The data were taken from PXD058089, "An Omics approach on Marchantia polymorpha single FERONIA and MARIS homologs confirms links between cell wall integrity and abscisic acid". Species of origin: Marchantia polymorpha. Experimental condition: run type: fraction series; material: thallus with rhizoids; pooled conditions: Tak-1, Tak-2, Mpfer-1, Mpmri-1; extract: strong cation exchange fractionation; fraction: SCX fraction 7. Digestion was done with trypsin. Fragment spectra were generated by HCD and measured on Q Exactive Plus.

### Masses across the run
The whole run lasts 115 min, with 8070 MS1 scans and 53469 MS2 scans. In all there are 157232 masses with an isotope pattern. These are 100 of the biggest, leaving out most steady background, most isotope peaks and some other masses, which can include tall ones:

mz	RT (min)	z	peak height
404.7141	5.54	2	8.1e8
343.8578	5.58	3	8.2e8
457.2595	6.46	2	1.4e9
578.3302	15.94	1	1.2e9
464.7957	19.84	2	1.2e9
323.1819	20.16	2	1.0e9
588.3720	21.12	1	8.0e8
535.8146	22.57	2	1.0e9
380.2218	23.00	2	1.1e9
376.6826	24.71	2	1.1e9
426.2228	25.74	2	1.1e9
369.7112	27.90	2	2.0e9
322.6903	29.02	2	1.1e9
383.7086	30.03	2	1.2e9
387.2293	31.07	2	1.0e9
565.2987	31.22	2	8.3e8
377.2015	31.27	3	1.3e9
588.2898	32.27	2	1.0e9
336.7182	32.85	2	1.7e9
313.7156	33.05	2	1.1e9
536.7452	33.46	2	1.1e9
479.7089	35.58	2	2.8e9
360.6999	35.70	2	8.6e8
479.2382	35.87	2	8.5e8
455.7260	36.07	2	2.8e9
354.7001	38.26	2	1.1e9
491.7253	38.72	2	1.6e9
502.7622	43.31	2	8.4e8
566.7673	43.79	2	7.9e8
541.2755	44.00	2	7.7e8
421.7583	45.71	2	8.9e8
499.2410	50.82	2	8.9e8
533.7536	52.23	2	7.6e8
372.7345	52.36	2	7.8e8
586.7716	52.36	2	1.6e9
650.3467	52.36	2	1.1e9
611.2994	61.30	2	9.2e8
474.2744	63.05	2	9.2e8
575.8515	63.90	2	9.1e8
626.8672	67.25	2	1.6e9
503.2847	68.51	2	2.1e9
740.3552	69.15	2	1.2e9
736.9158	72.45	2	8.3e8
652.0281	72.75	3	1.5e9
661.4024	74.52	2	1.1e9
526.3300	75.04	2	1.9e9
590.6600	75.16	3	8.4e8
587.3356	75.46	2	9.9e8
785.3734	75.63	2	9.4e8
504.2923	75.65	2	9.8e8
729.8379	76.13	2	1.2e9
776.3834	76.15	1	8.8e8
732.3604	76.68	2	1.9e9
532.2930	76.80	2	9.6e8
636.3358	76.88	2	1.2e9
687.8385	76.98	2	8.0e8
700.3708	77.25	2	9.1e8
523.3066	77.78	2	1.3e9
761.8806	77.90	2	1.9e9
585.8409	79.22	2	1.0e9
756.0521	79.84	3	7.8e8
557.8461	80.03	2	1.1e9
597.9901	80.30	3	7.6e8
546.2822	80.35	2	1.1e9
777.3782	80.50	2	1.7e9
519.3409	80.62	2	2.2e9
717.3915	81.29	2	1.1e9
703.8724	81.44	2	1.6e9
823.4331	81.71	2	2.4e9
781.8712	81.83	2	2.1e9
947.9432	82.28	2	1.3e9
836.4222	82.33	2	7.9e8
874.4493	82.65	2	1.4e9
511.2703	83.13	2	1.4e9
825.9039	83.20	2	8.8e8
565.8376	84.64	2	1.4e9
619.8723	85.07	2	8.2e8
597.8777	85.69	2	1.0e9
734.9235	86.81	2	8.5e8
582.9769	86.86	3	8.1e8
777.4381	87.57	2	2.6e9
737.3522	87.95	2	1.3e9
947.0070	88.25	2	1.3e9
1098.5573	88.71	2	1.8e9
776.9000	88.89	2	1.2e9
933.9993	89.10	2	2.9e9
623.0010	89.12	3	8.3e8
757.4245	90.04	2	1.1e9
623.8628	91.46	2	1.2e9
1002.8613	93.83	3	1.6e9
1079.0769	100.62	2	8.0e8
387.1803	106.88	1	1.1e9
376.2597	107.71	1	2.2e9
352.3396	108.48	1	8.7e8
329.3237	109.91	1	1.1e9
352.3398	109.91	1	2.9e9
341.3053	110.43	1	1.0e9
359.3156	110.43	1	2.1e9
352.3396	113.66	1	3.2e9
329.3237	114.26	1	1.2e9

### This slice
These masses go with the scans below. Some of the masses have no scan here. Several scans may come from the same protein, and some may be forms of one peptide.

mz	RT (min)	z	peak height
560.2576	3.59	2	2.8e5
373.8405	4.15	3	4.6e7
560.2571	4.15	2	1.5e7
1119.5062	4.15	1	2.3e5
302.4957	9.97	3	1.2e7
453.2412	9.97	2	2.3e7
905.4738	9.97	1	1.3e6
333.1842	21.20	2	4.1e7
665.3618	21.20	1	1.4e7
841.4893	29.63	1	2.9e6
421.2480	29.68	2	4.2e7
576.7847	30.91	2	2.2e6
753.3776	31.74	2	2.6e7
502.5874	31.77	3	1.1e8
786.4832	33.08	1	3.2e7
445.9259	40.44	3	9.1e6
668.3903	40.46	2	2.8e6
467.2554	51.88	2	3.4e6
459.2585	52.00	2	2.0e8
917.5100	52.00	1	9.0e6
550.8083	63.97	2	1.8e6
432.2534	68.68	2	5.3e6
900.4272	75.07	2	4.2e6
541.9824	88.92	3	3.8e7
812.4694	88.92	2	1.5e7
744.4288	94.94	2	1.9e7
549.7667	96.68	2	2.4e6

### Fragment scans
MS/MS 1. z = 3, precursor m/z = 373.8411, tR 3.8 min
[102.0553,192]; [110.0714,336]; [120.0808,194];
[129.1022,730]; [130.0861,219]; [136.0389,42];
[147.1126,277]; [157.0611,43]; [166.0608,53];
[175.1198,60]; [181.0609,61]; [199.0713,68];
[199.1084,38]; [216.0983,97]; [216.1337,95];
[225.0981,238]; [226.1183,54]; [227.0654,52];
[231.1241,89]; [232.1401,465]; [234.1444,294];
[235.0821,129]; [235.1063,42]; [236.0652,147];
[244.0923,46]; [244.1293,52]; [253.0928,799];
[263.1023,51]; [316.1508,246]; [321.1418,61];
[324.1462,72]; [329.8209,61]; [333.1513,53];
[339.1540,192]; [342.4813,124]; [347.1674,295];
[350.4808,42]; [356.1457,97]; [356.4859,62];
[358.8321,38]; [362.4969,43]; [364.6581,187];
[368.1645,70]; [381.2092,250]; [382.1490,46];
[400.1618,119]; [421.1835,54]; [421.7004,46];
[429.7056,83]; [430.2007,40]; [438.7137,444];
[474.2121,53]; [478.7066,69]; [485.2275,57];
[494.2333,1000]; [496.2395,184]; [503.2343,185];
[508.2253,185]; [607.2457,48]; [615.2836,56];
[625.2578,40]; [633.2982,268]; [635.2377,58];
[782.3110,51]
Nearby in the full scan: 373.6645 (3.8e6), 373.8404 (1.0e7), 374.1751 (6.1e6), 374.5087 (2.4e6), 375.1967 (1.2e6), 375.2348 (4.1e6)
Proposed peptide: NEDKHDFSK
Probability: 99%
Interpreted peaks:
* 494.23 = y8-H2O 2+
* 253.09 = int. HD
* 129.10 = y1-H2O
* 438.71 = y7 2+
* 110.07 = H immonium
* 234.14 = y2
* 147.11 = y1
* 633.30 = y5
* 381.21 = y3
* 225.10 = int. HD-CO
* 130.09 = y1-NH3
* 120.08 = F immonium
* 102.06 = E immonium
* 503.23 = y8 2+
* 496.24 = y4
* 400.16 = int. HDF
* 216.10 = a2
* 216.13 = y2-H2O
* 429.71 = y7-H2O 2+
* 368.16 = precursor-NH3 3+
* 615.28 = y5-H2O
* 244.13 = int. DK
* 227.07 = b2-NH3
* 263.10 = int. DF
* 607.25 = b5-NH3
* 244.09 = b2
* 235.11 = b4-H2O 2+
* 430.20 = y7-NH3 2+

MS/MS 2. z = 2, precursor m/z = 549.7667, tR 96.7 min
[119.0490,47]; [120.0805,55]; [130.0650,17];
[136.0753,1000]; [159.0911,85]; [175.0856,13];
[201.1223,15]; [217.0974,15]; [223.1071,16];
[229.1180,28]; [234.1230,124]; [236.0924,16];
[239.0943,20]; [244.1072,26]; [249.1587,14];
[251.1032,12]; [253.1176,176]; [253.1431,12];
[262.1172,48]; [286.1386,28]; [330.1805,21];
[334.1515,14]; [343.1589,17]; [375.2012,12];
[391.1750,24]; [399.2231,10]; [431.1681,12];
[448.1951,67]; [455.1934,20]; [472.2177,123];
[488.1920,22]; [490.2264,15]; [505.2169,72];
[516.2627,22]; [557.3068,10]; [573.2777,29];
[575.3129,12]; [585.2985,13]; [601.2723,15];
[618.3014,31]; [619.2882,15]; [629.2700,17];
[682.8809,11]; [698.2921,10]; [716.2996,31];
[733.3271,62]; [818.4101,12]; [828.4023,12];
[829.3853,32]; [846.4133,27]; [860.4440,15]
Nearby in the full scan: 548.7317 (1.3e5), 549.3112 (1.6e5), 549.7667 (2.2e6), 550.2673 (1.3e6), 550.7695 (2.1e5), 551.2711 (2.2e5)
Proposed peptide: NFWGIDLYA
Probability: 99%
Interpreted peaks:
* 136.08 = Y immonium
* 253.12 = y2
* 234.12 = a2
* 472.22 = int. WGID
* 159.09 = W immonium
* 505.22 = b4
* 448.20 = b3
* 733.33 = b6
* 120.08 = F immonium
* 262.12 = b2
* 829.39 = b7-NH3
* 716.30 = b6-NH3
* 618.30 = b5
* 229.12 = int. ID
* 286.14 = int. GID
* 846.41 = b7
* 244.11 = b2-H2O
* 391.18 = int. FWG
* 488.19 = b4-NH3
* 201.12 = int. ID-CO
* 601.27 = b5-NH3
* 334.15 = int. FW
* 431.17 = b3-NH3
* 828.40 = b7-H2O
* 818.41 = a7
* 399.22 = int. GIDL

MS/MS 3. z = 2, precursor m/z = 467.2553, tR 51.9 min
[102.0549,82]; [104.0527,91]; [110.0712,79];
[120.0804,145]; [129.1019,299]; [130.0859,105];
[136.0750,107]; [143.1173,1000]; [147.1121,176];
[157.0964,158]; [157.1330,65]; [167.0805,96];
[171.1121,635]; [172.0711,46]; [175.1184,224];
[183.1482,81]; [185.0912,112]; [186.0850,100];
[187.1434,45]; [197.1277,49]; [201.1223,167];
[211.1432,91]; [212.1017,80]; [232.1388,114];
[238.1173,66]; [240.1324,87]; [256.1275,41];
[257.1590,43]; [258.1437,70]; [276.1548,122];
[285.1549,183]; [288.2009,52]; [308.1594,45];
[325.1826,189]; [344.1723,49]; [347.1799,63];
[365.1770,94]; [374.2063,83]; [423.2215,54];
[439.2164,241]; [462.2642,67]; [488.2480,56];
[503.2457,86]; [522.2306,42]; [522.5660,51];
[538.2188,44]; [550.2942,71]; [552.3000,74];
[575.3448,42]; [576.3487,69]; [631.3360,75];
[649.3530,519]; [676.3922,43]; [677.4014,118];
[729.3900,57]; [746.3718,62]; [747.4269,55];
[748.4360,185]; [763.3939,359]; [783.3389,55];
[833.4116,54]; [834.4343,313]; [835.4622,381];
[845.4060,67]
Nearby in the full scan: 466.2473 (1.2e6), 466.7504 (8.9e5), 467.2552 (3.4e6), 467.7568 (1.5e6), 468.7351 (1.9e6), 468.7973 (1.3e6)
Proposed peptide: VANP(+15.99)LFEK
Probability: 40%
Interpreted peaks:
* 143.12 = a2
* 171.11 = b2
* 649.35 = y5
* 763.39 = y6
* 834.43 = y7
* 129.10 = y1-H2O
* 325.18 = y5 2+
* 285.15 = b3
* 147.11 = y1
* 120.08 = F immonium
* 276.15 = y2
* 130.09 = y1-NH3
* 186.09 = int. AN
* 503.25 = int. P(+15.99)LFE
* 374.21 = int. P(+15.99)LF
* 102.05 = E immonium
* 631.34 = y5-H2O
* 258.14 = y2-H2O
* 746.37 = y6-NH3
* 488.25 = int. NP(+15.99)LF
* 423.22 = y3
* 257.16 = a3

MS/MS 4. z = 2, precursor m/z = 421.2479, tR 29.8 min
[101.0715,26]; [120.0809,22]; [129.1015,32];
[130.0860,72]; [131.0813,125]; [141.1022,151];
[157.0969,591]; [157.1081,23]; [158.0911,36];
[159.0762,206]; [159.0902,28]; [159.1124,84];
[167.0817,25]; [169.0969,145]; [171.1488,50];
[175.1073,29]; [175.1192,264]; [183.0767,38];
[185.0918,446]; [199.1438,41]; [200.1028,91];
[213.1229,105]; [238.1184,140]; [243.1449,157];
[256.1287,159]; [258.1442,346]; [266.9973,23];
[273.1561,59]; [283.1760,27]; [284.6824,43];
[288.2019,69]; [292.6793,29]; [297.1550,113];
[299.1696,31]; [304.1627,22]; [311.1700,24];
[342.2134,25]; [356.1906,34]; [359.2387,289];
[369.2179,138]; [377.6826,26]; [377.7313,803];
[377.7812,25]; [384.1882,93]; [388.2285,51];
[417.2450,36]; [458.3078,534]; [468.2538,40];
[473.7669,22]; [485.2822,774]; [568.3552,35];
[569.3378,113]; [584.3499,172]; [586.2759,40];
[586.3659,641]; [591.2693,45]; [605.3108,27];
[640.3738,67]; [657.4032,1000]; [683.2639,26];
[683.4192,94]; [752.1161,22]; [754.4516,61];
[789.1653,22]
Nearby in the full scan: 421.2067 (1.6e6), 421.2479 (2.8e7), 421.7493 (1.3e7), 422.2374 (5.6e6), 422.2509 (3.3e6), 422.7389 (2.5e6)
Proposed peptide: SPAQVALR
Probability: 99%
Interpreted peaks:
* 657.40 = y6
* 377.73 = y7 2+
* 586.37 = y5
* 157.10 = a2
* 458.31 = y4
* 185.09 = b2
* 359.24 = y3
* 175.12 = y1
* 256.13 = b3
* 141.10 = int. PA-CO
* 169.10 = int. PA
* 238.12 = b3-H2O
* 369.22 = y7-NH3 2+
* 569.34 = y5-NH3
* 297.16 = int. PAQ
* 384.19 = b4
* 200.10 = int. AQ
* 288.20 = y2
* 640.37 = y6-NH3
* 754.45 = y7
* 158.09 = y1-NH3
* 356.19 = a4
* 299.17 = int. AQV
* 101.07 = Q immonium
* 167.08 = b2-H2O
* 342.21 = y3-NH3
* 157.11 = y1-H2O

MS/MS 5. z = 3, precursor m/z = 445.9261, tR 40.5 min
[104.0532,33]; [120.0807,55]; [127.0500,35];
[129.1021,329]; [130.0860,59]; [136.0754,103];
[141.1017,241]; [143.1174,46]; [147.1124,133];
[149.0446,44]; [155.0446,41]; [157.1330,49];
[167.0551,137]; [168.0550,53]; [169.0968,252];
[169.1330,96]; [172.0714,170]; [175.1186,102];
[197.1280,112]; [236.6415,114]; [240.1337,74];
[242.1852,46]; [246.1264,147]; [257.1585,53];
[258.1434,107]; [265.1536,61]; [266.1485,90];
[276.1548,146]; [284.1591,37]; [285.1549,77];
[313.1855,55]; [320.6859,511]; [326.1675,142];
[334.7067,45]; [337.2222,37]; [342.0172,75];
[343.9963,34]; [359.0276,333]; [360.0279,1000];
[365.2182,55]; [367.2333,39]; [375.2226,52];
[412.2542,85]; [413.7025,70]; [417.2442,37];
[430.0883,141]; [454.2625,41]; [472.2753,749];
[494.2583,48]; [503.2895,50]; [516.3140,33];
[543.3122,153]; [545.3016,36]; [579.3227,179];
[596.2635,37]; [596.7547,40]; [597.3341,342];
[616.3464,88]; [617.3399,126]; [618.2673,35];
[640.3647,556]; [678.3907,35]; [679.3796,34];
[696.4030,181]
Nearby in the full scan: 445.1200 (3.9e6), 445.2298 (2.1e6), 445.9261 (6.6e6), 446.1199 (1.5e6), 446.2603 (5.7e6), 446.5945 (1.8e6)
Proposed peptide: GNIKPSVPAPVEK
Probability: 99%
Interpreted peaks:
* 472.28 = y4
* 640.36 = y6
* 320.69 = y6 2+
* 597.33 = b6
* 129.10 = y1-H2O
* 169.10 = int. PA
* 141.10 = int. PA-CO
* 696.40 = b7
* 579.32 = b6-H2O
* 172.07 = b2
* 543.31 = y5
* 276.15 = y2
* 326.17 = int. PVE
* 147.11 = y1
* 236.64 = y4 2+
* 197.13 = int. VP
* 258.14 = y2-H2O
* 169.13 = int. VP-CO
* 266.15 = int. PAP
* 412.25 = int. KPSV
* 285.15 = b3
* 130.09 = y1-NH3
* 365.22 = int. VPAP
* 313.19 = int. KPS
* 257.16 = a3
* 375.22 = y3
* 494.26 = int. PAPVE
* 242.19 = int. IK
* 454.26 = y4-H2O
* 155.04 = b2-NH3
* 284.16 = int. PSV
* 678.39 = b7-H2O
* 679.38 = b7-NH3

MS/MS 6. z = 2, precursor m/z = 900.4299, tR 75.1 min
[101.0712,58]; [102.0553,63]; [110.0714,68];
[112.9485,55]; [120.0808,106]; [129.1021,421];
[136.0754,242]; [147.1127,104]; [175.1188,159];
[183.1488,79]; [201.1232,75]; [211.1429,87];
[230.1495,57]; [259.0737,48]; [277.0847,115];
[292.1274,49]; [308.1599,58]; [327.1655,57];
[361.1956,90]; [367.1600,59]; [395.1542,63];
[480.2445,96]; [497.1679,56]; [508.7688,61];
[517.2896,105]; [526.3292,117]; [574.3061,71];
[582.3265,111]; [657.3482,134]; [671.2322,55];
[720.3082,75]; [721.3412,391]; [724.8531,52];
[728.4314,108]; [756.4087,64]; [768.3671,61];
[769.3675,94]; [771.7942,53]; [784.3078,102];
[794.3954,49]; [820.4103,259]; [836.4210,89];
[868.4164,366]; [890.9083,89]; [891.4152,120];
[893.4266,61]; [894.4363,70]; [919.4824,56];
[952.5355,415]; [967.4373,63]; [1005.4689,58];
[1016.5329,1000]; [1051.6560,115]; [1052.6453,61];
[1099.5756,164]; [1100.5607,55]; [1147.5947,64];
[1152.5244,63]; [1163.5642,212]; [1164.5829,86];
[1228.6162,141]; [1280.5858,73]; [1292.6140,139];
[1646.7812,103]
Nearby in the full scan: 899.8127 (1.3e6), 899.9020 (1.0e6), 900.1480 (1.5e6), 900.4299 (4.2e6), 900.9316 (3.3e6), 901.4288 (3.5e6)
Proposed peptide: LSSGYEM(+15.99)PVVGM(+15.99)GVWR
Probability: 99%
Interpreted peaks:
* 1016.53 = y9
* 952.54 = y9-CH4SO
* 721.34 = y6
* 820.41 = y7
* 136.08 = Y immonium
* 1163.56 = y10
* 1099.58 = y10-CH4SO
* 175.12 = y1
* 1228.62 = y11-CH4SO
* 1292.61 = y11
* 657.35 = y6-CH4SO
* 891.42 = precursor-H2O 2+
* 517.29 = y4
* 784.31 = b7
* 361.20 = y2
* 201.12 = b2
* 756.41 = y7-CH4SO
* 102.06 = E immonium
* 395.15 = int. SSGY
* 508.77 = y9 2+
* 327.17 = b4-H2O
* 497.17 = int. GYEM(+15.99)
* 919.48 = y8

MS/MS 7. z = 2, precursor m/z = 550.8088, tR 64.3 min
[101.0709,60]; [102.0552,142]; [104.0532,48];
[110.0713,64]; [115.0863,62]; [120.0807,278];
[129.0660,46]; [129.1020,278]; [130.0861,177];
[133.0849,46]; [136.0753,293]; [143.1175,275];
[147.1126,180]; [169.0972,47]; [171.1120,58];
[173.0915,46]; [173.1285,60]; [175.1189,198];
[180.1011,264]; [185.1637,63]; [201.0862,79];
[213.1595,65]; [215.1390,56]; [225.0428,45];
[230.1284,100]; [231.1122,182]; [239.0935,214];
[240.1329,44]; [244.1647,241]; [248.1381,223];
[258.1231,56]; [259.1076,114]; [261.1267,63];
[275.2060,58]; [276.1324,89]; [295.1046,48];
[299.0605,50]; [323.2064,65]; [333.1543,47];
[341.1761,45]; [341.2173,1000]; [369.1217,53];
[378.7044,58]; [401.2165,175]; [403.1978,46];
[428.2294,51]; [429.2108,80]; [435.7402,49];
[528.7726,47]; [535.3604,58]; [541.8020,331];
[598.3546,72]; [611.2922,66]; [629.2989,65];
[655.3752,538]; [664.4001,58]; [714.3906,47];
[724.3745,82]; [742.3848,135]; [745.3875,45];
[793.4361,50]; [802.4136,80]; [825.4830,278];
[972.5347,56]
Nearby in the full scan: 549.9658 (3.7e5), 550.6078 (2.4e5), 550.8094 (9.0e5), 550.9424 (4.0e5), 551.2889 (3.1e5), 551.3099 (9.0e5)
Proposed peptide: QFGIGGSLPPK
Probability: 99%
Interpreted peaks:
* 341.22 = y3
* 655.38 = y7
* 541.80 = precursor-H2O 2+
* 825.48 = y9
* 120.08 = F immonium
* 129.10 = y1-H2O
* 143.12 = int. GI-CO
* 244.16 = y2
* 248.14 = a2
* 147.11 = y1
* 130.09 = y1-NH3
* 742.38 = b8-H2O
* 259.11 = b2-NH3
* 276.13 = b2
* 429.21 = b4-NH3
* 598.35 = y6
* 323.21 = y3-H2O
* 629.30 = b7-H2O
* 101.07 = a1
* 171.11 = int. GI
* 258.12 = b2-H2O
* 428.23 = b4-H2O
* 333.15 = b3

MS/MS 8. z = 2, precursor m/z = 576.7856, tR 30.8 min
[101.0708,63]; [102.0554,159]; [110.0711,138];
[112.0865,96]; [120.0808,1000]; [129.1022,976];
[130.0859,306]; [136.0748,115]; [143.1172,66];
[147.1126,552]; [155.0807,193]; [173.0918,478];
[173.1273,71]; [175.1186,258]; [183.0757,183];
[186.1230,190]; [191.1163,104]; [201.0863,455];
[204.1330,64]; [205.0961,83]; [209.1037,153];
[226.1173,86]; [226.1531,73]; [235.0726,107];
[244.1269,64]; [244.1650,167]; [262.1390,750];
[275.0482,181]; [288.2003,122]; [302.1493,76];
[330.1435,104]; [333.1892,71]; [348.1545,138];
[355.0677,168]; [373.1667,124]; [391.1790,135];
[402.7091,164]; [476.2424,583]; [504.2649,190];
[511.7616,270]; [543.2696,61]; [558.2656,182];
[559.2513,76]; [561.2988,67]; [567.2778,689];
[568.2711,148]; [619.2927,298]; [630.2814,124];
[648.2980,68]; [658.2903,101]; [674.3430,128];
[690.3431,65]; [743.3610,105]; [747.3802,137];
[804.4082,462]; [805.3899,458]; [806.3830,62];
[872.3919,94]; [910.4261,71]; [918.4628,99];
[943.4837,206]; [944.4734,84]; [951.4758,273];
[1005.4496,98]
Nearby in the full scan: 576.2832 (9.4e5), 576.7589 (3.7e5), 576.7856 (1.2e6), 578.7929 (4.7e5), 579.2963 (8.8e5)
Proposed peptide: EAFGKDIEDK isolated at M+1
Probability: 99%
Interpreted peaks:
* 120.08 = F immonium
* 129.10 = y1-H2O
* 262.14 = y2
* 567.28 = precursor-H2O 2+
* 476.24 = y8 2+
* 147.11 = y1
* 173.09 = a2
* 804.41 = y7
* 201.09 = b2
* 130.09 = y1-NH3
* 619.29 = y5
* 951.48 = y8
* 511.76 = y9 2+
* 504.26 = y4
* 186.12 = int. GK
* 183.08 = b2-H2O
* 402.71 = y7 2+
* 102.06 = a1
* 348.15 = b3
* 747.38 = y6
* 391.18 = y3
* 373.17 = y3-H2O
* 630.28 = b6-H2O
* 330.14 = b3-H2O
* 1005.45 = b9
* 205.10 = int. FG
* 333.19 = int. FGK
* 648.30 = b6
* 244.13 = y2-H2O

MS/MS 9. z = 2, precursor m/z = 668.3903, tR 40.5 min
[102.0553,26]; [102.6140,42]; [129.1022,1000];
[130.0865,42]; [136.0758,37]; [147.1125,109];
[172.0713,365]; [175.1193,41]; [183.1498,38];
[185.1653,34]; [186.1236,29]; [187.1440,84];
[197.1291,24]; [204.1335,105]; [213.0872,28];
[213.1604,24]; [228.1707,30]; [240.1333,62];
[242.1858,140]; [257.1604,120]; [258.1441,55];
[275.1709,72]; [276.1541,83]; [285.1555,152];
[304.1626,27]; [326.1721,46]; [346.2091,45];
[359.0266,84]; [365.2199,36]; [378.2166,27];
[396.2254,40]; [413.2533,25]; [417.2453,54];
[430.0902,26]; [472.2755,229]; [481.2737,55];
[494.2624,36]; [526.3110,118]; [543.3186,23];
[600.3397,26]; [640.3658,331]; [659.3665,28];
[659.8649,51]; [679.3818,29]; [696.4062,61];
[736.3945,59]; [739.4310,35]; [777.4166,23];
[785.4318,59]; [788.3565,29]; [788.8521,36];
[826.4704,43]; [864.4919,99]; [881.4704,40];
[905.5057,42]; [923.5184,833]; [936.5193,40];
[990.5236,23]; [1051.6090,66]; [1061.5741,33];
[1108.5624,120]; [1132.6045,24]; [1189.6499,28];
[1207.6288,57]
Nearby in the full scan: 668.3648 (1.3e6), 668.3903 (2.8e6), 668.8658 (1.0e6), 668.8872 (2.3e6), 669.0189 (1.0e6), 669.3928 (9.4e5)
The same neutral mass as scan 5, at another charge and at about the same time. Shared peaks include scan 5's b2, b3, b7, y1, y2, y4, y5 and y6.
Proposed peptide: GNIKPSVPAPVEK
Probability: 90%
Interpreted peaks:
* 129.10 = y1-H2O
* 923.52 = y9
* 172.07 = b2
* 640.37 = y6
* 472.28 = y4
* 285.16 = b3
* 242.19 = int. IK
* 257.16 = a3
* 526.31 = y10 2+
* 147.11 = y1
* 864.49 = b9
* 276.15 = y2
* 1051.61 = y10
* 696.41 = b7
* 258.14 = y2-H2O
* 481.27 = b10 2+
* 659.86 = precursor-NH3 2+
* 326.17 = int. PVE
* 826.47 = y8
* 905.51 = y9-H2O
* 130.09 = y1-NH3
* 396.23 = b4-NH3
* 494.26 = int. PAPVE
* 365.22 = int. VPAP
* 739.43 = y7
* 679.38 = b7-NH3
* 1189.65 = b12
* 102.06 = E immonium
* 413.25 = b4
* 197.13 = int. VP
* 543.32 = y5

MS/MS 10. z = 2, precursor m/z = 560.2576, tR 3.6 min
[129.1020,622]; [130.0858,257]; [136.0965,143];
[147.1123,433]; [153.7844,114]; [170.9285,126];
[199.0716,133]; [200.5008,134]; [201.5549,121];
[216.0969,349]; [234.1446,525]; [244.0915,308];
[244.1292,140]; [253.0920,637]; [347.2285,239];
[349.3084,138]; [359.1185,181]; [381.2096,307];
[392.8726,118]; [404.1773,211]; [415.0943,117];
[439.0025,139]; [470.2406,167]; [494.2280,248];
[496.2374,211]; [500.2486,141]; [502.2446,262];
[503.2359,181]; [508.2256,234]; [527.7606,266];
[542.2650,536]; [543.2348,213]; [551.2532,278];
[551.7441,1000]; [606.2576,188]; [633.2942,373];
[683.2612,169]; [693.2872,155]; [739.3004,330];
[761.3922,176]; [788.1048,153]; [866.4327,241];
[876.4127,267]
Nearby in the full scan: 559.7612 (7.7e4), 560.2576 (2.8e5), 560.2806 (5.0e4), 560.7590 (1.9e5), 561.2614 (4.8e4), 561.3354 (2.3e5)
The same neutral mass as scan 1, at another charge and at about the same time. Shared peaks include that scan's b2, y1, y2, y3, y4, y5 and y8 2+.
Proposed peptide: NEDKHDFSK
Probability: 99%
Interpreted peaks:
* 551.74 = precursor-NH3 2+
* 253.09 = int. HD
* 129.10 = y1-H2O
* 234.14 = y2
* 147.11 = y1
* 633.29 = y5
* 216.10 = a2
* 739.30 = b6
* 244.09 = b2
* 381.21 = y3
* 551.25 = precursor-H2O 2+
* 876.41 = y7
* 130.09 = y1-NH3
* 494.23 = y8-H2O 2+
* 496.24 = y4
* 606.26 = b5-H2O
* 359.12 = b3
* 503.24 = y8 2+
* 761.39 = y6
* 244.13 = int. DK

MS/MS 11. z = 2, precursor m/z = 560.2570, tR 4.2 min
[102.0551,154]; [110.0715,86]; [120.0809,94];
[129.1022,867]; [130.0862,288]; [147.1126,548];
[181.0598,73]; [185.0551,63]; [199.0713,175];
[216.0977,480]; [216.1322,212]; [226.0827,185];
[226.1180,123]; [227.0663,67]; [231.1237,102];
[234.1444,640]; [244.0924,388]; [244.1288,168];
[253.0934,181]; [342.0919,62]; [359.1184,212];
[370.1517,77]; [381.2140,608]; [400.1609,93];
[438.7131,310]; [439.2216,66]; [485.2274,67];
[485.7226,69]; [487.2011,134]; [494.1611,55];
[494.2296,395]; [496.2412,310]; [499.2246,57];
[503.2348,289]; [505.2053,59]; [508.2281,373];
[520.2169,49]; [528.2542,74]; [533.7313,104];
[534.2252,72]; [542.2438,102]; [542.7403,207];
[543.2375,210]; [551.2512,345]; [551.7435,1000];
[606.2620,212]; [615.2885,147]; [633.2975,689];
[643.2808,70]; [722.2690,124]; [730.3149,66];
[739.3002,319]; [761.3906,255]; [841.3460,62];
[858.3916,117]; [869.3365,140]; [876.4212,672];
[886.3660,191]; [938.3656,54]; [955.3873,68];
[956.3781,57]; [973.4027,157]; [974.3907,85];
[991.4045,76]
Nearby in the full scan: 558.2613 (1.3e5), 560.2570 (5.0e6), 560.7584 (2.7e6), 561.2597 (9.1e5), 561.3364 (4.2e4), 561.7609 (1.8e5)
The same precursor as scan 10. The peaks in common include that scan's y1, y2, y3, y4, y5, y6, y7 and y8 2+.
Proposed peptide: NEDKHDFSK
Probability: 99%
Interpreted peaks:
* 551.74 = precursor-NH3 2+
* 129.10 = y1-H2O
* 633.30 = y5
* 876.42 = y7
* 234.14 = y2
* 381.21 = y3
* 147.11 = y1
* 216.10 = a2
* 494.23 = y8-H2O 2+
* 244.09 = b2
* 551.25 = precursor-H2O 2+
* 739.30 = b6
* 438.71 = y7 2+
* 496.24 = y4
* 503.23 = y8 2+
* 130.09 = y1-NH3
* 761.39 = y6
* 606.26 = b5-H2O
* 359.12 = b3
* 216.13 = y2-H2O
* 886.37 = b7
* 226.08 = b2-H2O
* 253.09 = int. HD
* 244.13 = int. DK
* 973.40 = b8
* 102.06 = E immonium
* 615.29 = y5-H2O
* 869.34 = b7-NH3
* 487.20 = b8 2+
* 722.27 = b6-NH3
* 120.08 = F immonium
* 400.16 = int. HDF
* 110.07 = H immonium
* 370.15 = b6 2+
* 528.25 = int. KHDF
* 955.39 = b8-H2O
* 227.07 = b2-NH3
* 342.09 = b3-NH3
* 956.38 = b8-NH3

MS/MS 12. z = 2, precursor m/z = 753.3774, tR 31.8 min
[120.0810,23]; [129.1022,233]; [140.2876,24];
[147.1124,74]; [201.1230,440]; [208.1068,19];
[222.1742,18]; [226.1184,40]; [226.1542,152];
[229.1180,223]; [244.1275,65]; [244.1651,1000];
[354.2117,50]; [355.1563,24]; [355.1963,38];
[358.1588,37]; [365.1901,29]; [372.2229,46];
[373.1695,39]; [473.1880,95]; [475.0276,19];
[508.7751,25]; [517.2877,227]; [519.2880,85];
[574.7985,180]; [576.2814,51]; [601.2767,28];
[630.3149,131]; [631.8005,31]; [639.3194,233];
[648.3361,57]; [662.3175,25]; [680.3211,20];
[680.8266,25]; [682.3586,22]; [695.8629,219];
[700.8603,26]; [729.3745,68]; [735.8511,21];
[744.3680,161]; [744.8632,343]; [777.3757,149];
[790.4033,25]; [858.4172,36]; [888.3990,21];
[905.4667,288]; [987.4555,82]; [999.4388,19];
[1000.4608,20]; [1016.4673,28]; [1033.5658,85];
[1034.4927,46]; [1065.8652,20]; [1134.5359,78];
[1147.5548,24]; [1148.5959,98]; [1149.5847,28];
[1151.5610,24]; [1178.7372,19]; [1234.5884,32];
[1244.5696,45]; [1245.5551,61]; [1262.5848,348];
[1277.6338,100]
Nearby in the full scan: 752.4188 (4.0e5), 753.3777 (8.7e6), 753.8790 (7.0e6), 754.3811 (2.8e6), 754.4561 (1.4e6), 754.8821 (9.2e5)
Proposed peptide: DIEDKKEEFQPK
Probability: 99%
Interpreted peaks:
* 244.17 = y2
* 201.12 = a2
* 1262.58 = b10
* 744.86 = precursor-NH3 2+
* 905.47 = y7
* 639.32 = y10 2+
* 129.10 = y1-H2O
* 517.29 = y8 2+
* 229.12 = b2
* 695.86 = y11 2+
* 574.80 = y9 2+
* 744.37 = precursor-H2O 2+
* 226.15 = y2-H2O
* 777.38 = y6
* 630.31 = y5-H2O
* 1277.63 = y10
* 1148.60 = y9
* 473.19 = b4
* 1033.57 = y8
* 519.29 = y4
* 987.46 = b8
* 1134.54 = b9
* 147.11 = y1
* 729.37 = b6
* 244.13 = int. DK
* 1245.56 = b10-NH3
* 648.34 = y5
* 354.21 = y3-H2O
* 372.22 = y3
* 1244.57 = b10-H2O
* 226.12 = int. QP
* 373.17 = int. EDK
* 355.20 = y3-NH3
* 358.16 = b3
* 858.42 = b7
* 1234.59 = a10
* 631.80 = b10 2+
* 365.19 = b6 2+
* 601.28 = b5
* 508.78 = y8-NH3 2+
* 680.83 = b11 2+ 13C
* 120.08 = F immonium
* 680.32 = b11 2+

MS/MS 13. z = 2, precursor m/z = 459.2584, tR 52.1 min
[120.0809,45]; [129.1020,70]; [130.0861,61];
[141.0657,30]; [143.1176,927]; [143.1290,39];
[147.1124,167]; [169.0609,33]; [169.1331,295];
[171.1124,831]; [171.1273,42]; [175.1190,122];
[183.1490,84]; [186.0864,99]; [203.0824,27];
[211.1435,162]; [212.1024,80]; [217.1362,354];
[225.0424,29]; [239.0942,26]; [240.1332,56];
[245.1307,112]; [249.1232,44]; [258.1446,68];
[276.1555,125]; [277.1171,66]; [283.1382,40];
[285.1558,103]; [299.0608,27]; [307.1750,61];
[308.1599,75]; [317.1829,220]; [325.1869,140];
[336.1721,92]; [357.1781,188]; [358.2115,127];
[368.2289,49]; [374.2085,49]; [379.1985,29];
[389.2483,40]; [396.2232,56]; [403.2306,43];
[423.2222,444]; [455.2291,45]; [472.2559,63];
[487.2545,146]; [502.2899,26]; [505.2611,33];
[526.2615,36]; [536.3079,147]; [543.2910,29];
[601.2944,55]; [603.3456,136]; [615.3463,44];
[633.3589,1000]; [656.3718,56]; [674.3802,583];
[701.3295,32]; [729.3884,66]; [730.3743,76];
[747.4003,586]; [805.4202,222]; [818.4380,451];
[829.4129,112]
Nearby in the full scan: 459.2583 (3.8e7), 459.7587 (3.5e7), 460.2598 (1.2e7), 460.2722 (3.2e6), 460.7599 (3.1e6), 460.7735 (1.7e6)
Proposed peptide: VANPLFEK
Probability: 99%
Interpreted peaks:
* 633.36 = y5
* 143.12 = a2
* 171.11 = b2
* 747.40 = y6
* 818.44 = y7
* 423.22 = y3
* 317.18 = y5 2+
* 147.11 = y1
* 211.14 = int. PL
* 536.31 = y4
* 487.25 = int. PLFE
* 325.19 = int. NPL
* 358.21 = int. PLF
* 276.16 = y2
* 285.16 = b3
* 186.09 = int. AN
* 183.15 = int. PL-CO
* 212.10 = int. NP
* 730.37 = y6-NH3
* 129.10 = y1-H2O
* 258.14 = y2-H2O
* 729.39 = y6-H2O
* 277.12 = int. FE
* 472.26 = int. NPLF
* 130.09 = y1-NH3
* 396.22 = int. ANPL
* 374.21 = y6 2+
* 120.08 = F immonium
* 249.12 = int. FE-CO
* 615.35 = y5-H2O
* 283.14 = int. ANP

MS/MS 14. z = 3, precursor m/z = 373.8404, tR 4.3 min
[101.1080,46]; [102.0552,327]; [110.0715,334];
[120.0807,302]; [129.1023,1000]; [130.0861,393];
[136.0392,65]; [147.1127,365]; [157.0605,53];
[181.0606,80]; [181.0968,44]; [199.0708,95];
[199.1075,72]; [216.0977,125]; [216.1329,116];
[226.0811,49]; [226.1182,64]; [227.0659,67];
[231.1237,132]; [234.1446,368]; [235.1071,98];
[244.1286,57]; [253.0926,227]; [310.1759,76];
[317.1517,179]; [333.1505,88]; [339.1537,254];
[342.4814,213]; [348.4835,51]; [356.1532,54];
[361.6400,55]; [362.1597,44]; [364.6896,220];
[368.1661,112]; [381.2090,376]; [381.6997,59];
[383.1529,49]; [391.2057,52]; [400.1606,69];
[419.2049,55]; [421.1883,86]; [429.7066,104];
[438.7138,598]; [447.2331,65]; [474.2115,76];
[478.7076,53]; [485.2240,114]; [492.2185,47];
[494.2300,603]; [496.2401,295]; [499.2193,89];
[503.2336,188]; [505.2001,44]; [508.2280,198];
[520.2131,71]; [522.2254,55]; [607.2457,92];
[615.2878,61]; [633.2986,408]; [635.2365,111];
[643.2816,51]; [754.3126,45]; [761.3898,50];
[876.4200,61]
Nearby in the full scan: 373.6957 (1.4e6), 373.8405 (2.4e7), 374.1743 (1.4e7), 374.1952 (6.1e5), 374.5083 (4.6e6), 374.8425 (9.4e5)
Same neutral mass as scan 11, in a different charge state and at about the same time. Shared peaks include that scan's y2, y3, y4, y5, y6, y7, y7 2+ and y8 2+.
Proposed peptide: NEDKHDFSK
Probability: 99%
Interpreted peaks:
* 129.10 = y1-H2O
* 494.23 = y8-H2O 2+
* 438.71 = y7 2+
* 633.30 = y5
* 130.09 = y1-NH3
* 381.21 = y3
* 234.14 = y2
* 147.11 = y1
* 110.07 = H immonium
* 102.06 = E immonium
* 120.08 = F immonium
* 496.24 = y4
* 253.09 = int. HD
* 503.23 = y8 2+
* 317.15 = y5 2+
* 216.10 = a2
* 216.13 = y2-H2O
* 368.17 = precursor-NH3 3+
* 429.71 = y7-H2O 2+
* 235.11 = b4-H2O 2+
* 607.25 = b5-NH3
* 400.16 = int. HDF
* 227.07 = b2-NH3
* 615.29 = y5-H2O
* 876.42 = y7
* 244.13 = int. DK
* 361.64 = b6-NH3 2+
* 761.39 = y6
* 226.08 = b2-H2O
* 101.11 = K immonium

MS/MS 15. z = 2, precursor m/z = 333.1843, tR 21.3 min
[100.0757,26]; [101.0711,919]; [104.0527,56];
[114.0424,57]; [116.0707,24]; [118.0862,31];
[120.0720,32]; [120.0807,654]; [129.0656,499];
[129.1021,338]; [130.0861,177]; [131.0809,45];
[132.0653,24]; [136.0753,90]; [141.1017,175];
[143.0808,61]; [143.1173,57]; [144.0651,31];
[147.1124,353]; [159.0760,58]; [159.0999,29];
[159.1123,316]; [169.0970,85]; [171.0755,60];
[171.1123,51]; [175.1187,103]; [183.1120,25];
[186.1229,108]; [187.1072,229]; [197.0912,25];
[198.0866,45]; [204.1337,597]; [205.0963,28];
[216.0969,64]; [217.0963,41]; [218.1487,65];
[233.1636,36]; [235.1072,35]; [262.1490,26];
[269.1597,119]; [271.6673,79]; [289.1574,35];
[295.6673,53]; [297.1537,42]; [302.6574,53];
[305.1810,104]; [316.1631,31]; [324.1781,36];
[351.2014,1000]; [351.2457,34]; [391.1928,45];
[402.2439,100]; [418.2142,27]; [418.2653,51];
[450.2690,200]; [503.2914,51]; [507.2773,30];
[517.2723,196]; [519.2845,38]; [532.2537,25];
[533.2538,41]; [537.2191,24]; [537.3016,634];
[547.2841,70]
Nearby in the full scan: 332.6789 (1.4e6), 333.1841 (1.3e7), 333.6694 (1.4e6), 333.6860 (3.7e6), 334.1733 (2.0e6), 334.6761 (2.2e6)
Proposed peptide: GASVFGK
Probability: 98%
Interpreted peaks:
* 351.20 = y3
* 101.07 = a2
* 120.08 = F immonium
* 537.30 = y5
* 204.13 = y2
* 129.07 = b2
* 147.11 = y1
* 129.10 = y1-H2O
* 187.11 = y2-NH3
* 450.27 = y4
* 130.09 = y1-NH3
* 186.12 = y2-H2O
* 216.10 = b3
* 159.08 = int. AS
* 295.67 = y6-H2O 2+
* 198.09 = b3-H2O
* 131.08 = int. AS-CO
* 297.15 = b4-H2O
* 324.18 = precursor-H2O 2+
* 205.10 = int. FG

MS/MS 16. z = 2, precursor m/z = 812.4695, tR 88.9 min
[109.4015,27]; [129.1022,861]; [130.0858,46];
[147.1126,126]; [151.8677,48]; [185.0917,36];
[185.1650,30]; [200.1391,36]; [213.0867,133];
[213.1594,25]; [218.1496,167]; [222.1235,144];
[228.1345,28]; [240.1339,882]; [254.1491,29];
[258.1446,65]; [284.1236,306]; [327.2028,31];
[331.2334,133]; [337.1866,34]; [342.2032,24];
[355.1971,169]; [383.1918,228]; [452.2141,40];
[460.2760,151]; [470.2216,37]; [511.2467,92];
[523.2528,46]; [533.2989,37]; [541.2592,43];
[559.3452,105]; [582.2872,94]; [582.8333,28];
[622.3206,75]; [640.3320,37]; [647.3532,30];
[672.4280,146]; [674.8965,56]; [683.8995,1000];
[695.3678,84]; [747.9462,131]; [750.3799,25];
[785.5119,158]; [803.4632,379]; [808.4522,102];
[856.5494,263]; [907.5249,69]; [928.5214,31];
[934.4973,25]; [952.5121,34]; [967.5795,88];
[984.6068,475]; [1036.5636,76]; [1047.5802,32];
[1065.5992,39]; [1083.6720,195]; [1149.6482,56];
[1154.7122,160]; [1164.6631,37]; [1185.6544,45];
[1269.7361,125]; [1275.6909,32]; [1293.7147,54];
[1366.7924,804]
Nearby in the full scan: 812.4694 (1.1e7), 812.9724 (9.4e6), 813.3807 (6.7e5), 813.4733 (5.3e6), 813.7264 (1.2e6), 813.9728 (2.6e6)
Proposed peptide: EKPDAVQALLVELAK
Probability: 99%
Interpreted peaks:
* 683.90 = y13 2+
* 240.13 = b2-H2O
* 129.10 = y1-H2O
* 1366.79 = y13
* 984.61 = y9
* 803.46 = precursor-H2O 2+
* 284.12 = int. PDA
* 856.55 = y8
* 383.19 = int. PDAV
* 1083.67 = y10
* 355.20 = b3
* 218.15 = y2
* 1154.71 = y11
* 785.51 = y7
* 460.28 = y4
* 672.43 = y6
* 213.09 = int. PD
* 331.23 = y3
* 747.95 = y14 2+
* 147.11 = y1
* 1269.74 = y12
* 559.35 = y5
* 582.29 = int. PDAVQA
* 511.25 = int. PDAVQ
* 967.58 = y9-NH3
* 622.32 = b6-H2O
* 258.14 = b2
* 674.90 = y13-H2O 2+
* 130.09 = y1-NH3
* 523.25 = b5-H2O
* 541.26 = b5
* 452.21 = b4-H2O
* 1065.60 = b10
* 470.22 = b4
* 533.30 = b10 2+
* 640.33 = b6
* 1164.66 = b11
* 185.09 = int. PD-CO
* 200.14 = y2-H2O
* 337.19 = b3-H2O
* 952.51 = b9
* 1275.69 = b12-H2O
* 1047.58 = b10-H2O
* 327.20 = a3
* 185.17 = int. LV-CO
* 647.35 = b12 2+
* 582.83 = b11 2+
* 228.13 = int. VQ
* 934.50 = b9-H2O
* 213.16 = int. LV
* 750.38 = b7-H2O
* 342.20 = int. LVE

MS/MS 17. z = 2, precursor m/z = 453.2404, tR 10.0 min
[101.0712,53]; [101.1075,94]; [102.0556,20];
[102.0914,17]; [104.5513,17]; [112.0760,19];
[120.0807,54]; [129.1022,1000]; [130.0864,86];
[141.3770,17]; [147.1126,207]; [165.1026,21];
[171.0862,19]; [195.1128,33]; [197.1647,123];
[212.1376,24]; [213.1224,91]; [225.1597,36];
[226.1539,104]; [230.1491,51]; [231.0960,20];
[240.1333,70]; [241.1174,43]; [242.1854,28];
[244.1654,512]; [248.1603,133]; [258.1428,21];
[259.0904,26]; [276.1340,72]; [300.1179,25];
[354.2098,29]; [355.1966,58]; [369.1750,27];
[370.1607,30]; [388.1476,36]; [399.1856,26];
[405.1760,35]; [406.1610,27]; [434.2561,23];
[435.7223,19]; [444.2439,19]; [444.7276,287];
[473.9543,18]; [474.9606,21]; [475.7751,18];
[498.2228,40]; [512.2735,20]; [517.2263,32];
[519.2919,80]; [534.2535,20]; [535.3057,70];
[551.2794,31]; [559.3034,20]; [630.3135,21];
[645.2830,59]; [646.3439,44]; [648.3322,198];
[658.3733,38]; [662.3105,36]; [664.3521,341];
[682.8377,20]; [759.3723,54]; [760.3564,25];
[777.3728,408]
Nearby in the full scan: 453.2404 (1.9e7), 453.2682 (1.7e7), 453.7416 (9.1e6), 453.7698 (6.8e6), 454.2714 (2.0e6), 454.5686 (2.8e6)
Relative to scan 12, the neutral mass is about 600.27 Da lighter. Recurring here: that scan's y1, y2, y4, y5 and y6. Moved by the same mass: scan 12's b7 to 258.14 (b2 here), b9 to 534.25 (b4 here), b10 to 662.31 (b5 here).
Proposed peptide: KEEFQPK
Probability: 99%
Interpreted peaks:
* 129.10 = y1-H2O
* 244.17 = y2
* 777.37 = y6
* 444.73 = precursor-NH3 2+
* 147.11 = y1
* 648.33 = y5
* 226.15 = y2-H2O
* 101.11 = a1
* 130.09 = y1-NH3
* 519.29 = y4
* 276.13 = int. FQ
* 240.13 = b2-H2O
* 645.28 = b5-NH3
* 355.20 = y3-NH3
* 759.37 = b6
* 120.08 = F immonium
* 101.07 = Q immonium
* 230.15 = a2
* 241.12 = b2-NH3
* 662.31 = b5
* 388.15 = int. EEF-H2O
* 405.18 = int. EFQ
* 517.23 = b4-NH3
* 370.16 = b3-NH3
* 354.21 = y3-H2O
* 406.16 = int. EEF
* 369.18 = b3-H2O
* 259.09 = int. EE
* 760.36 = y6-NH3
* 258.14 = b2
* 630.31 = y5-H2O
* 231.10 = int. EE-CO
* 534.25 = b4
* 102.06 = E immonium
Probable co-eluting peptide: KIETSVTK (2+), giving b2 242.19, y2 248.16, y4 434.26, y5 535.31, b5 559.30, b6 658.37, y6 664.35

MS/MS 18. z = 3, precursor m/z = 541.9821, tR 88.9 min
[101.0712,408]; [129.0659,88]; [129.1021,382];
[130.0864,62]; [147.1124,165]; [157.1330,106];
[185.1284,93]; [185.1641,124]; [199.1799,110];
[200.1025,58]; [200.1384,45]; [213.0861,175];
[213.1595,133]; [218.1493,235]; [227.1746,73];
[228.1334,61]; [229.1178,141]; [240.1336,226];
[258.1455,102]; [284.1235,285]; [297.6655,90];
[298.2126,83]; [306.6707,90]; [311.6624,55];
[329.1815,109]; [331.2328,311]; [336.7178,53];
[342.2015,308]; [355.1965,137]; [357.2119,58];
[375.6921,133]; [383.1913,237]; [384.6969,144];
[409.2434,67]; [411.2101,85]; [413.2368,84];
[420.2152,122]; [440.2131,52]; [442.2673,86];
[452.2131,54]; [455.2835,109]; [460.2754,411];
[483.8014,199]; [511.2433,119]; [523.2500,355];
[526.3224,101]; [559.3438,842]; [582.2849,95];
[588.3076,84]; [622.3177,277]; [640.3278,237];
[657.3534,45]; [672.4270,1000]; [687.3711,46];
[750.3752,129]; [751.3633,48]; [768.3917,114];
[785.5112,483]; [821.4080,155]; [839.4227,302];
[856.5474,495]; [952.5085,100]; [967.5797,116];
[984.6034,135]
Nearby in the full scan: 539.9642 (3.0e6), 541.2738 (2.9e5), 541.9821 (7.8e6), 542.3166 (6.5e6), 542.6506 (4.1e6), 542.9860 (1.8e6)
Same neutral mass as scan 16, at another charge and at about the same time. Shared peaks include scan 16's y2, y3, y4, y5, y6, y7, y8 and y9.
Proposed peptide: EKPDAVQALLVELAK
Probability: 99%
Interpreted peaks:
* 672.43 = y6
* 559.34 = y5
* 856.55 = y8
* 785.51 = y7
* 460.28 = y4
* 101.07 = Q immonium
* 129.10 = y1-H2O
* 523.25 = b5-H2O
* 331.23 = y3
* 342.20 = int. LVE
* 839.42 = b8
* 284.12 = int. PDA
* 622.32 = b6-H2O
* 383.19 = int. PDAV
* 640.33 = b6
* 218.15 = y2
* 240.13 = b2-H2O
* 483.80 = y9-H2O 2+
* 213.09 = int. PD
* 147.11 = y1
* 821.41 = b8-H2O
* 384.70 = b7 2+
* 229.12 = int. VE
* 355.20 = b3
* 984.60 = y9
* 375.69 = b7-H2O 2+
* 213.16 = int. LV
* 750.38 = b7-H2O
* 185.16 = int. LV-CO
* 420.22 = b8 2+
* 967.58 = y9-NH3
* 768.39 = b7
* 199.18 = int. LL-CO
* 455.28 = int. LLVE
* 157.13 = int. AL-CO
* 258.15 = b2
* 952.51 = b9
* 582.28 = int. PDAVQA
* 185.13 = int. AL
* 442.27 = y4-H2O
* 411.21 = b8-H2O 2+
* 413.24 = int. VELA
* 298.21 = int. ALL
* 227.17 = int. LL
* 130.09 = y1-NH3
* 228.13 = int. VQ
* 200.10 = int. QA
* 311.66 = b6-H2O 2+
* 452.21 = b4-H2O
* 336.72 = y6 2+
* 751.36 = b7-NH3
* 200.14 = y2-H2O

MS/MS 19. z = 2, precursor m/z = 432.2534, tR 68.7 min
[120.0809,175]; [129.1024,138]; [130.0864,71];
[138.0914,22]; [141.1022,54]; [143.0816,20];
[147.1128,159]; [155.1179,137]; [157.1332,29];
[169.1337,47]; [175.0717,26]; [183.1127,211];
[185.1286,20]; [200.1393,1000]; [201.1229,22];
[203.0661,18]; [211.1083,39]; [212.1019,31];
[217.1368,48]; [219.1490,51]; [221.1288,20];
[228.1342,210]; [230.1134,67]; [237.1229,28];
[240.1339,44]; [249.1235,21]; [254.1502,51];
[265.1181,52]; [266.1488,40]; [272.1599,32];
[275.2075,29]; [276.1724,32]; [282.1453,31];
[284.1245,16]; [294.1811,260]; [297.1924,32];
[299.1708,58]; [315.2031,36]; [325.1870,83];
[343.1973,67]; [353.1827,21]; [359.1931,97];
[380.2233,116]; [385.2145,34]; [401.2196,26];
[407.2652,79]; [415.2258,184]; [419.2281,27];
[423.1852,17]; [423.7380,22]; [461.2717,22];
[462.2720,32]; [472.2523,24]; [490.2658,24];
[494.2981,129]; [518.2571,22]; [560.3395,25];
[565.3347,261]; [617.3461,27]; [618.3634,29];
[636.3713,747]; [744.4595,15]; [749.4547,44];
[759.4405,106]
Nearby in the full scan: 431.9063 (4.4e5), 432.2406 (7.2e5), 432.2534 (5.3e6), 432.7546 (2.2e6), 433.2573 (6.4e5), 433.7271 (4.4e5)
Proposed peptide: NLAASLFK
Probability: 99%
Interpreted peaks:
* 200.14 = a2
* 636.37 = y6
* 565.33 = y5
* 294.18 = y2
* 183.11 = int. SL-H2O
* 228.13 = b2
* 120.08 = F immonium
* 147.11 = y1
* 129.10 = y1-H2O
* 494.30 = y4
* 407.27 = y3
* 130.09 = y1-NH3
* 230.11 = int. AAS
* 343.20 = int. LAAS
* 299.17 = b3
* 254.15 = int. ASL-H2O
* 749.45 = y7
* 211.11 = b2-NH3
* 276.17 = y2-H2O
* 272.16 = int. ASL
* 282.15 = b3-NH3
* 212.10 = int. AAS-H2O
* 618.36 = y6-H2O
* 157.13 = int. LA-CO
* 419.23 = int. ASLF
* 201.12 = int. SL
* 423.74 = precursor-NH3 2+
* 353.18 = b4-NH3
* 185.13 = int. LA
* 143.08 = int. AA

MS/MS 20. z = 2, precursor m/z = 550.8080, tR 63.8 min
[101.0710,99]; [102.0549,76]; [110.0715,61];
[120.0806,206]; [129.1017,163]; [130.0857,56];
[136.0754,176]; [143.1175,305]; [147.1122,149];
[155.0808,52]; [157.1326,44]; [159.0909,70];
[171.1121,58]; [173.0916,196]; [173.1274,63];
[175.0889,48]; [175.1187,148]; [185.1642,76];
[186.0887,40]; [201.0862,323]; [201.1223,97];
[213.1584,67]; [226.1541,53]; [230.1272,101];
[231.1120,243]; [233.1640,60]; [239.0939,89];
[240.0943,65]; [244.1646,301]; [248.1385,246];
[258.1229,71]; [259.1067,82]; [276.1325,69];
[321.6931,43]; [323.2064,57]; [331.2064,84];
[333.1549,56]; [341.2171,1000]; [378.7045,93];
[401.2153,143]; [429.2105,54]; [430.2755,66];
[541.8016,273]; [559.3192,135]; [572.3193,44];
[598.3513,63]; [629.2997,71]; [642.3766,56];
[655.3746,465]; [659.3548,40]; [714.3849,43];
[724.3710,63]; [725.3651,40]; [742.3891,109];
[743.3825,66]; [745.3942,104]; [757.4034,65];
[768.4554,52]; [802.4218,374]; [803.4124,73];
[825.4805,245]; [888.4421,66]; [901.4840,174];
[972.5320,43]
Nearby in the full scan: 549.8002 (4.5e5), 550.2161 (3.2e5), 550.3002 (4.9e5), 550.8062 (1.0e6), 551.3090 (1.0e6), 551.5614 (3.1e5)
The same precursor as scan 7. Shared peaks include that scan's b2, b3, y1, y2, y3, y6, y7 and y9.
Proposed peptide: QFGIGGSLPPK
Probability: 99%
Interpreted peaks:
* 341.22 = y3
* 655.37 = y7
* 143.12 = int. GI-CO
* 244.16 = y2
* 541.80 = precursor-H2O 2+
* 248.14 = a2
* 825.48 = y9
* 120.08 = F immonium
* 129.10 = y1-H2O
* 147.11 = y1
* 742.39 = b8-H2O
* 101.07 = a1
* 201.12 = int. SL
* 259.11 = b2-NH3
* 258.12 = b2-H2O
* 629.30 = b7-H2O
* 276.13 = b2
* 598.35 = y6
* 173.13 = int. SL-CO
* 171.11 = int. GI
* 323.21 = y3-H2O
* 333.15 = b3
* 130.09 = y1-NH3
* 429.21 = b4-NH3
* 226.15 = y2-H2O
* 768.46 = y8

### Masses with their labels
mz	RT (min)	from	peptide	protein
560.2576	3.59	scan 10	NEDKHDFSK	60S ribosomal protein L7a (A0A176W861)
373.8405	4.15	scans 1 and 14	NEDKHDFSK	60S ribosomal protein L7a (A0A176W861)
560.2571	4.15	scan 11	NEDKHDFSK	60S ribosomal protein L7a (A0A176W861)
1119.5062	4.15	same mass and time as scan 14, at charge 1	NEDKHDFSK	60S ribosomal protein L7a (A0A176W861)
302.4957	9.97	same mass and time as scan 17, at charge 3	KEEFQPK	Plasma membrane-associated cation-binding protein 1 (A0A176VJD4)
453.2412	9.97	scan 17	KEEFQPK	Plasma membrane-associated cation-binding protein 1 (A0A176VJD4)
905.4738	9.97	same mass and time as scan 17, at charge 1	KEEFQPK	Plasma membrane-associated cation-binding protein 1 (A0A176VJD4)
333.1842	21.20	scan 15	GASVFGK	Plasma membrane-associated cation-binding protein 1 (A0A176VJD4)
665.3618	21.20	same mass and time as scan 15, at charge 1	GASVFGK	Plasma membrane-associated cation-binding protein 1 (A0A176VJD4)
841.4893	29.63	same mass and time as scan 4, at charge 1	SPAQVALR	NADP-dependent oxidoreductase domain-containing protein (A0A176VSL3)
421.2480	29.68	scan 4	SPAQVALR	NADP-dependent oxidoreductase domain-containing protein (A0A176VSL3)
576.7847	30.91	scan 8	EAFGKDIEDK isolated at M+1	Plasma membrane-associated cation-binding protein 1 (A0A176VJD4)
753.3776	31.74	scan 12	DIEDKKEEFQPK	Plasma membrane-associated cation-binding protein 1 (A0A176VJD4)
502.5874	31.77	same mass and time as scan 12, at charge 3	DIEDKKEEFQPK	Plasma membrane-associated cation-binding protein 1 (A0A176VJD4)
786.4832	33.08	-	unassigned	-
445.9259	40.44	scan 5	GNIKPSVPAPVEK	a variant or close relative of 60S ribosomal protein L7a (A0A176W861)
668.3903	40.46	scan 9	GNIKPSVPAPVEK	a variant or close relative of 60S ribosomal protein L7a (A0A176W861)
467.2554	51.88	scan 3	VANP(+15.99)LFEK (only a guess)	60S ribosomal protein L7a (A0A176W861), if the peptide is right
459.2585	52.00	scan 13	VANPLFEK	60S ribosomal protein L7a (A0A176W861)
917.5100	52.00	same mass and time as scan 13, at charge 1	VANPLFEK	60S ribosomal protein L7a (A0A176W861)
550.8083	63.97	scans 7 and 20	QFGIGGSLPPK	a variant or close relative of 60S ribosomal protein L7a (A0A176W861)
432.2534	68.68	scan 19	NLAASLFK	60S ribosomal protein L7a (A0A176W861)
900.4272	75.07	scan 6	LSSGYEM(+15.99)PVVGM(+15.99)GVWR	NADP-dependent oxidoreductase domain-containing protein (A0A176VSL3)
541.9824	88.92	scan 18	EKPDAVQALLVELAK	Plasma membrane-associated cation-binding protein 1 (A0A176VJD4)
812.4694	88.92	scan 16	EKPDAVQALLVELAK	Plasma membrane-associated cation-binding protein 1 (A0A176VJD4)
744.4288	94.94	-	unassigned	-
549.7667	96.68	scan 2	NFWGIDLYA	NADP-dependent oxidoreductase domain-containing protein (A0A176VSL3)

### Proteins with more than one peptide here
- Scans 1, 5, 7, 9, 10, 11, 13, 14, 19 and 20: 5 peptides of 60S ribosomal protein L7a (AXG93_3825s1270, A0A176W861) or of its close relatives. Scan 3 may belong here too.
- Scans 2, 4 and 6: 3 peptides of NADP-dependent oxidoreductase domain-containing protein (AXG93_369s1180, A0A176VSL3). These scans cover residues 8-23, 244-251 and 303-311 of its 311 residues.
- Scans 8, 12, 15, 16, 17 and 18: 5 peptides of Plasma membrane-associated cation-binding protein 1 (AXG93_4698s1220, A0A176VJD4). These scans cover residues 23-29, 36-52 and 78-92 of its 267 residues.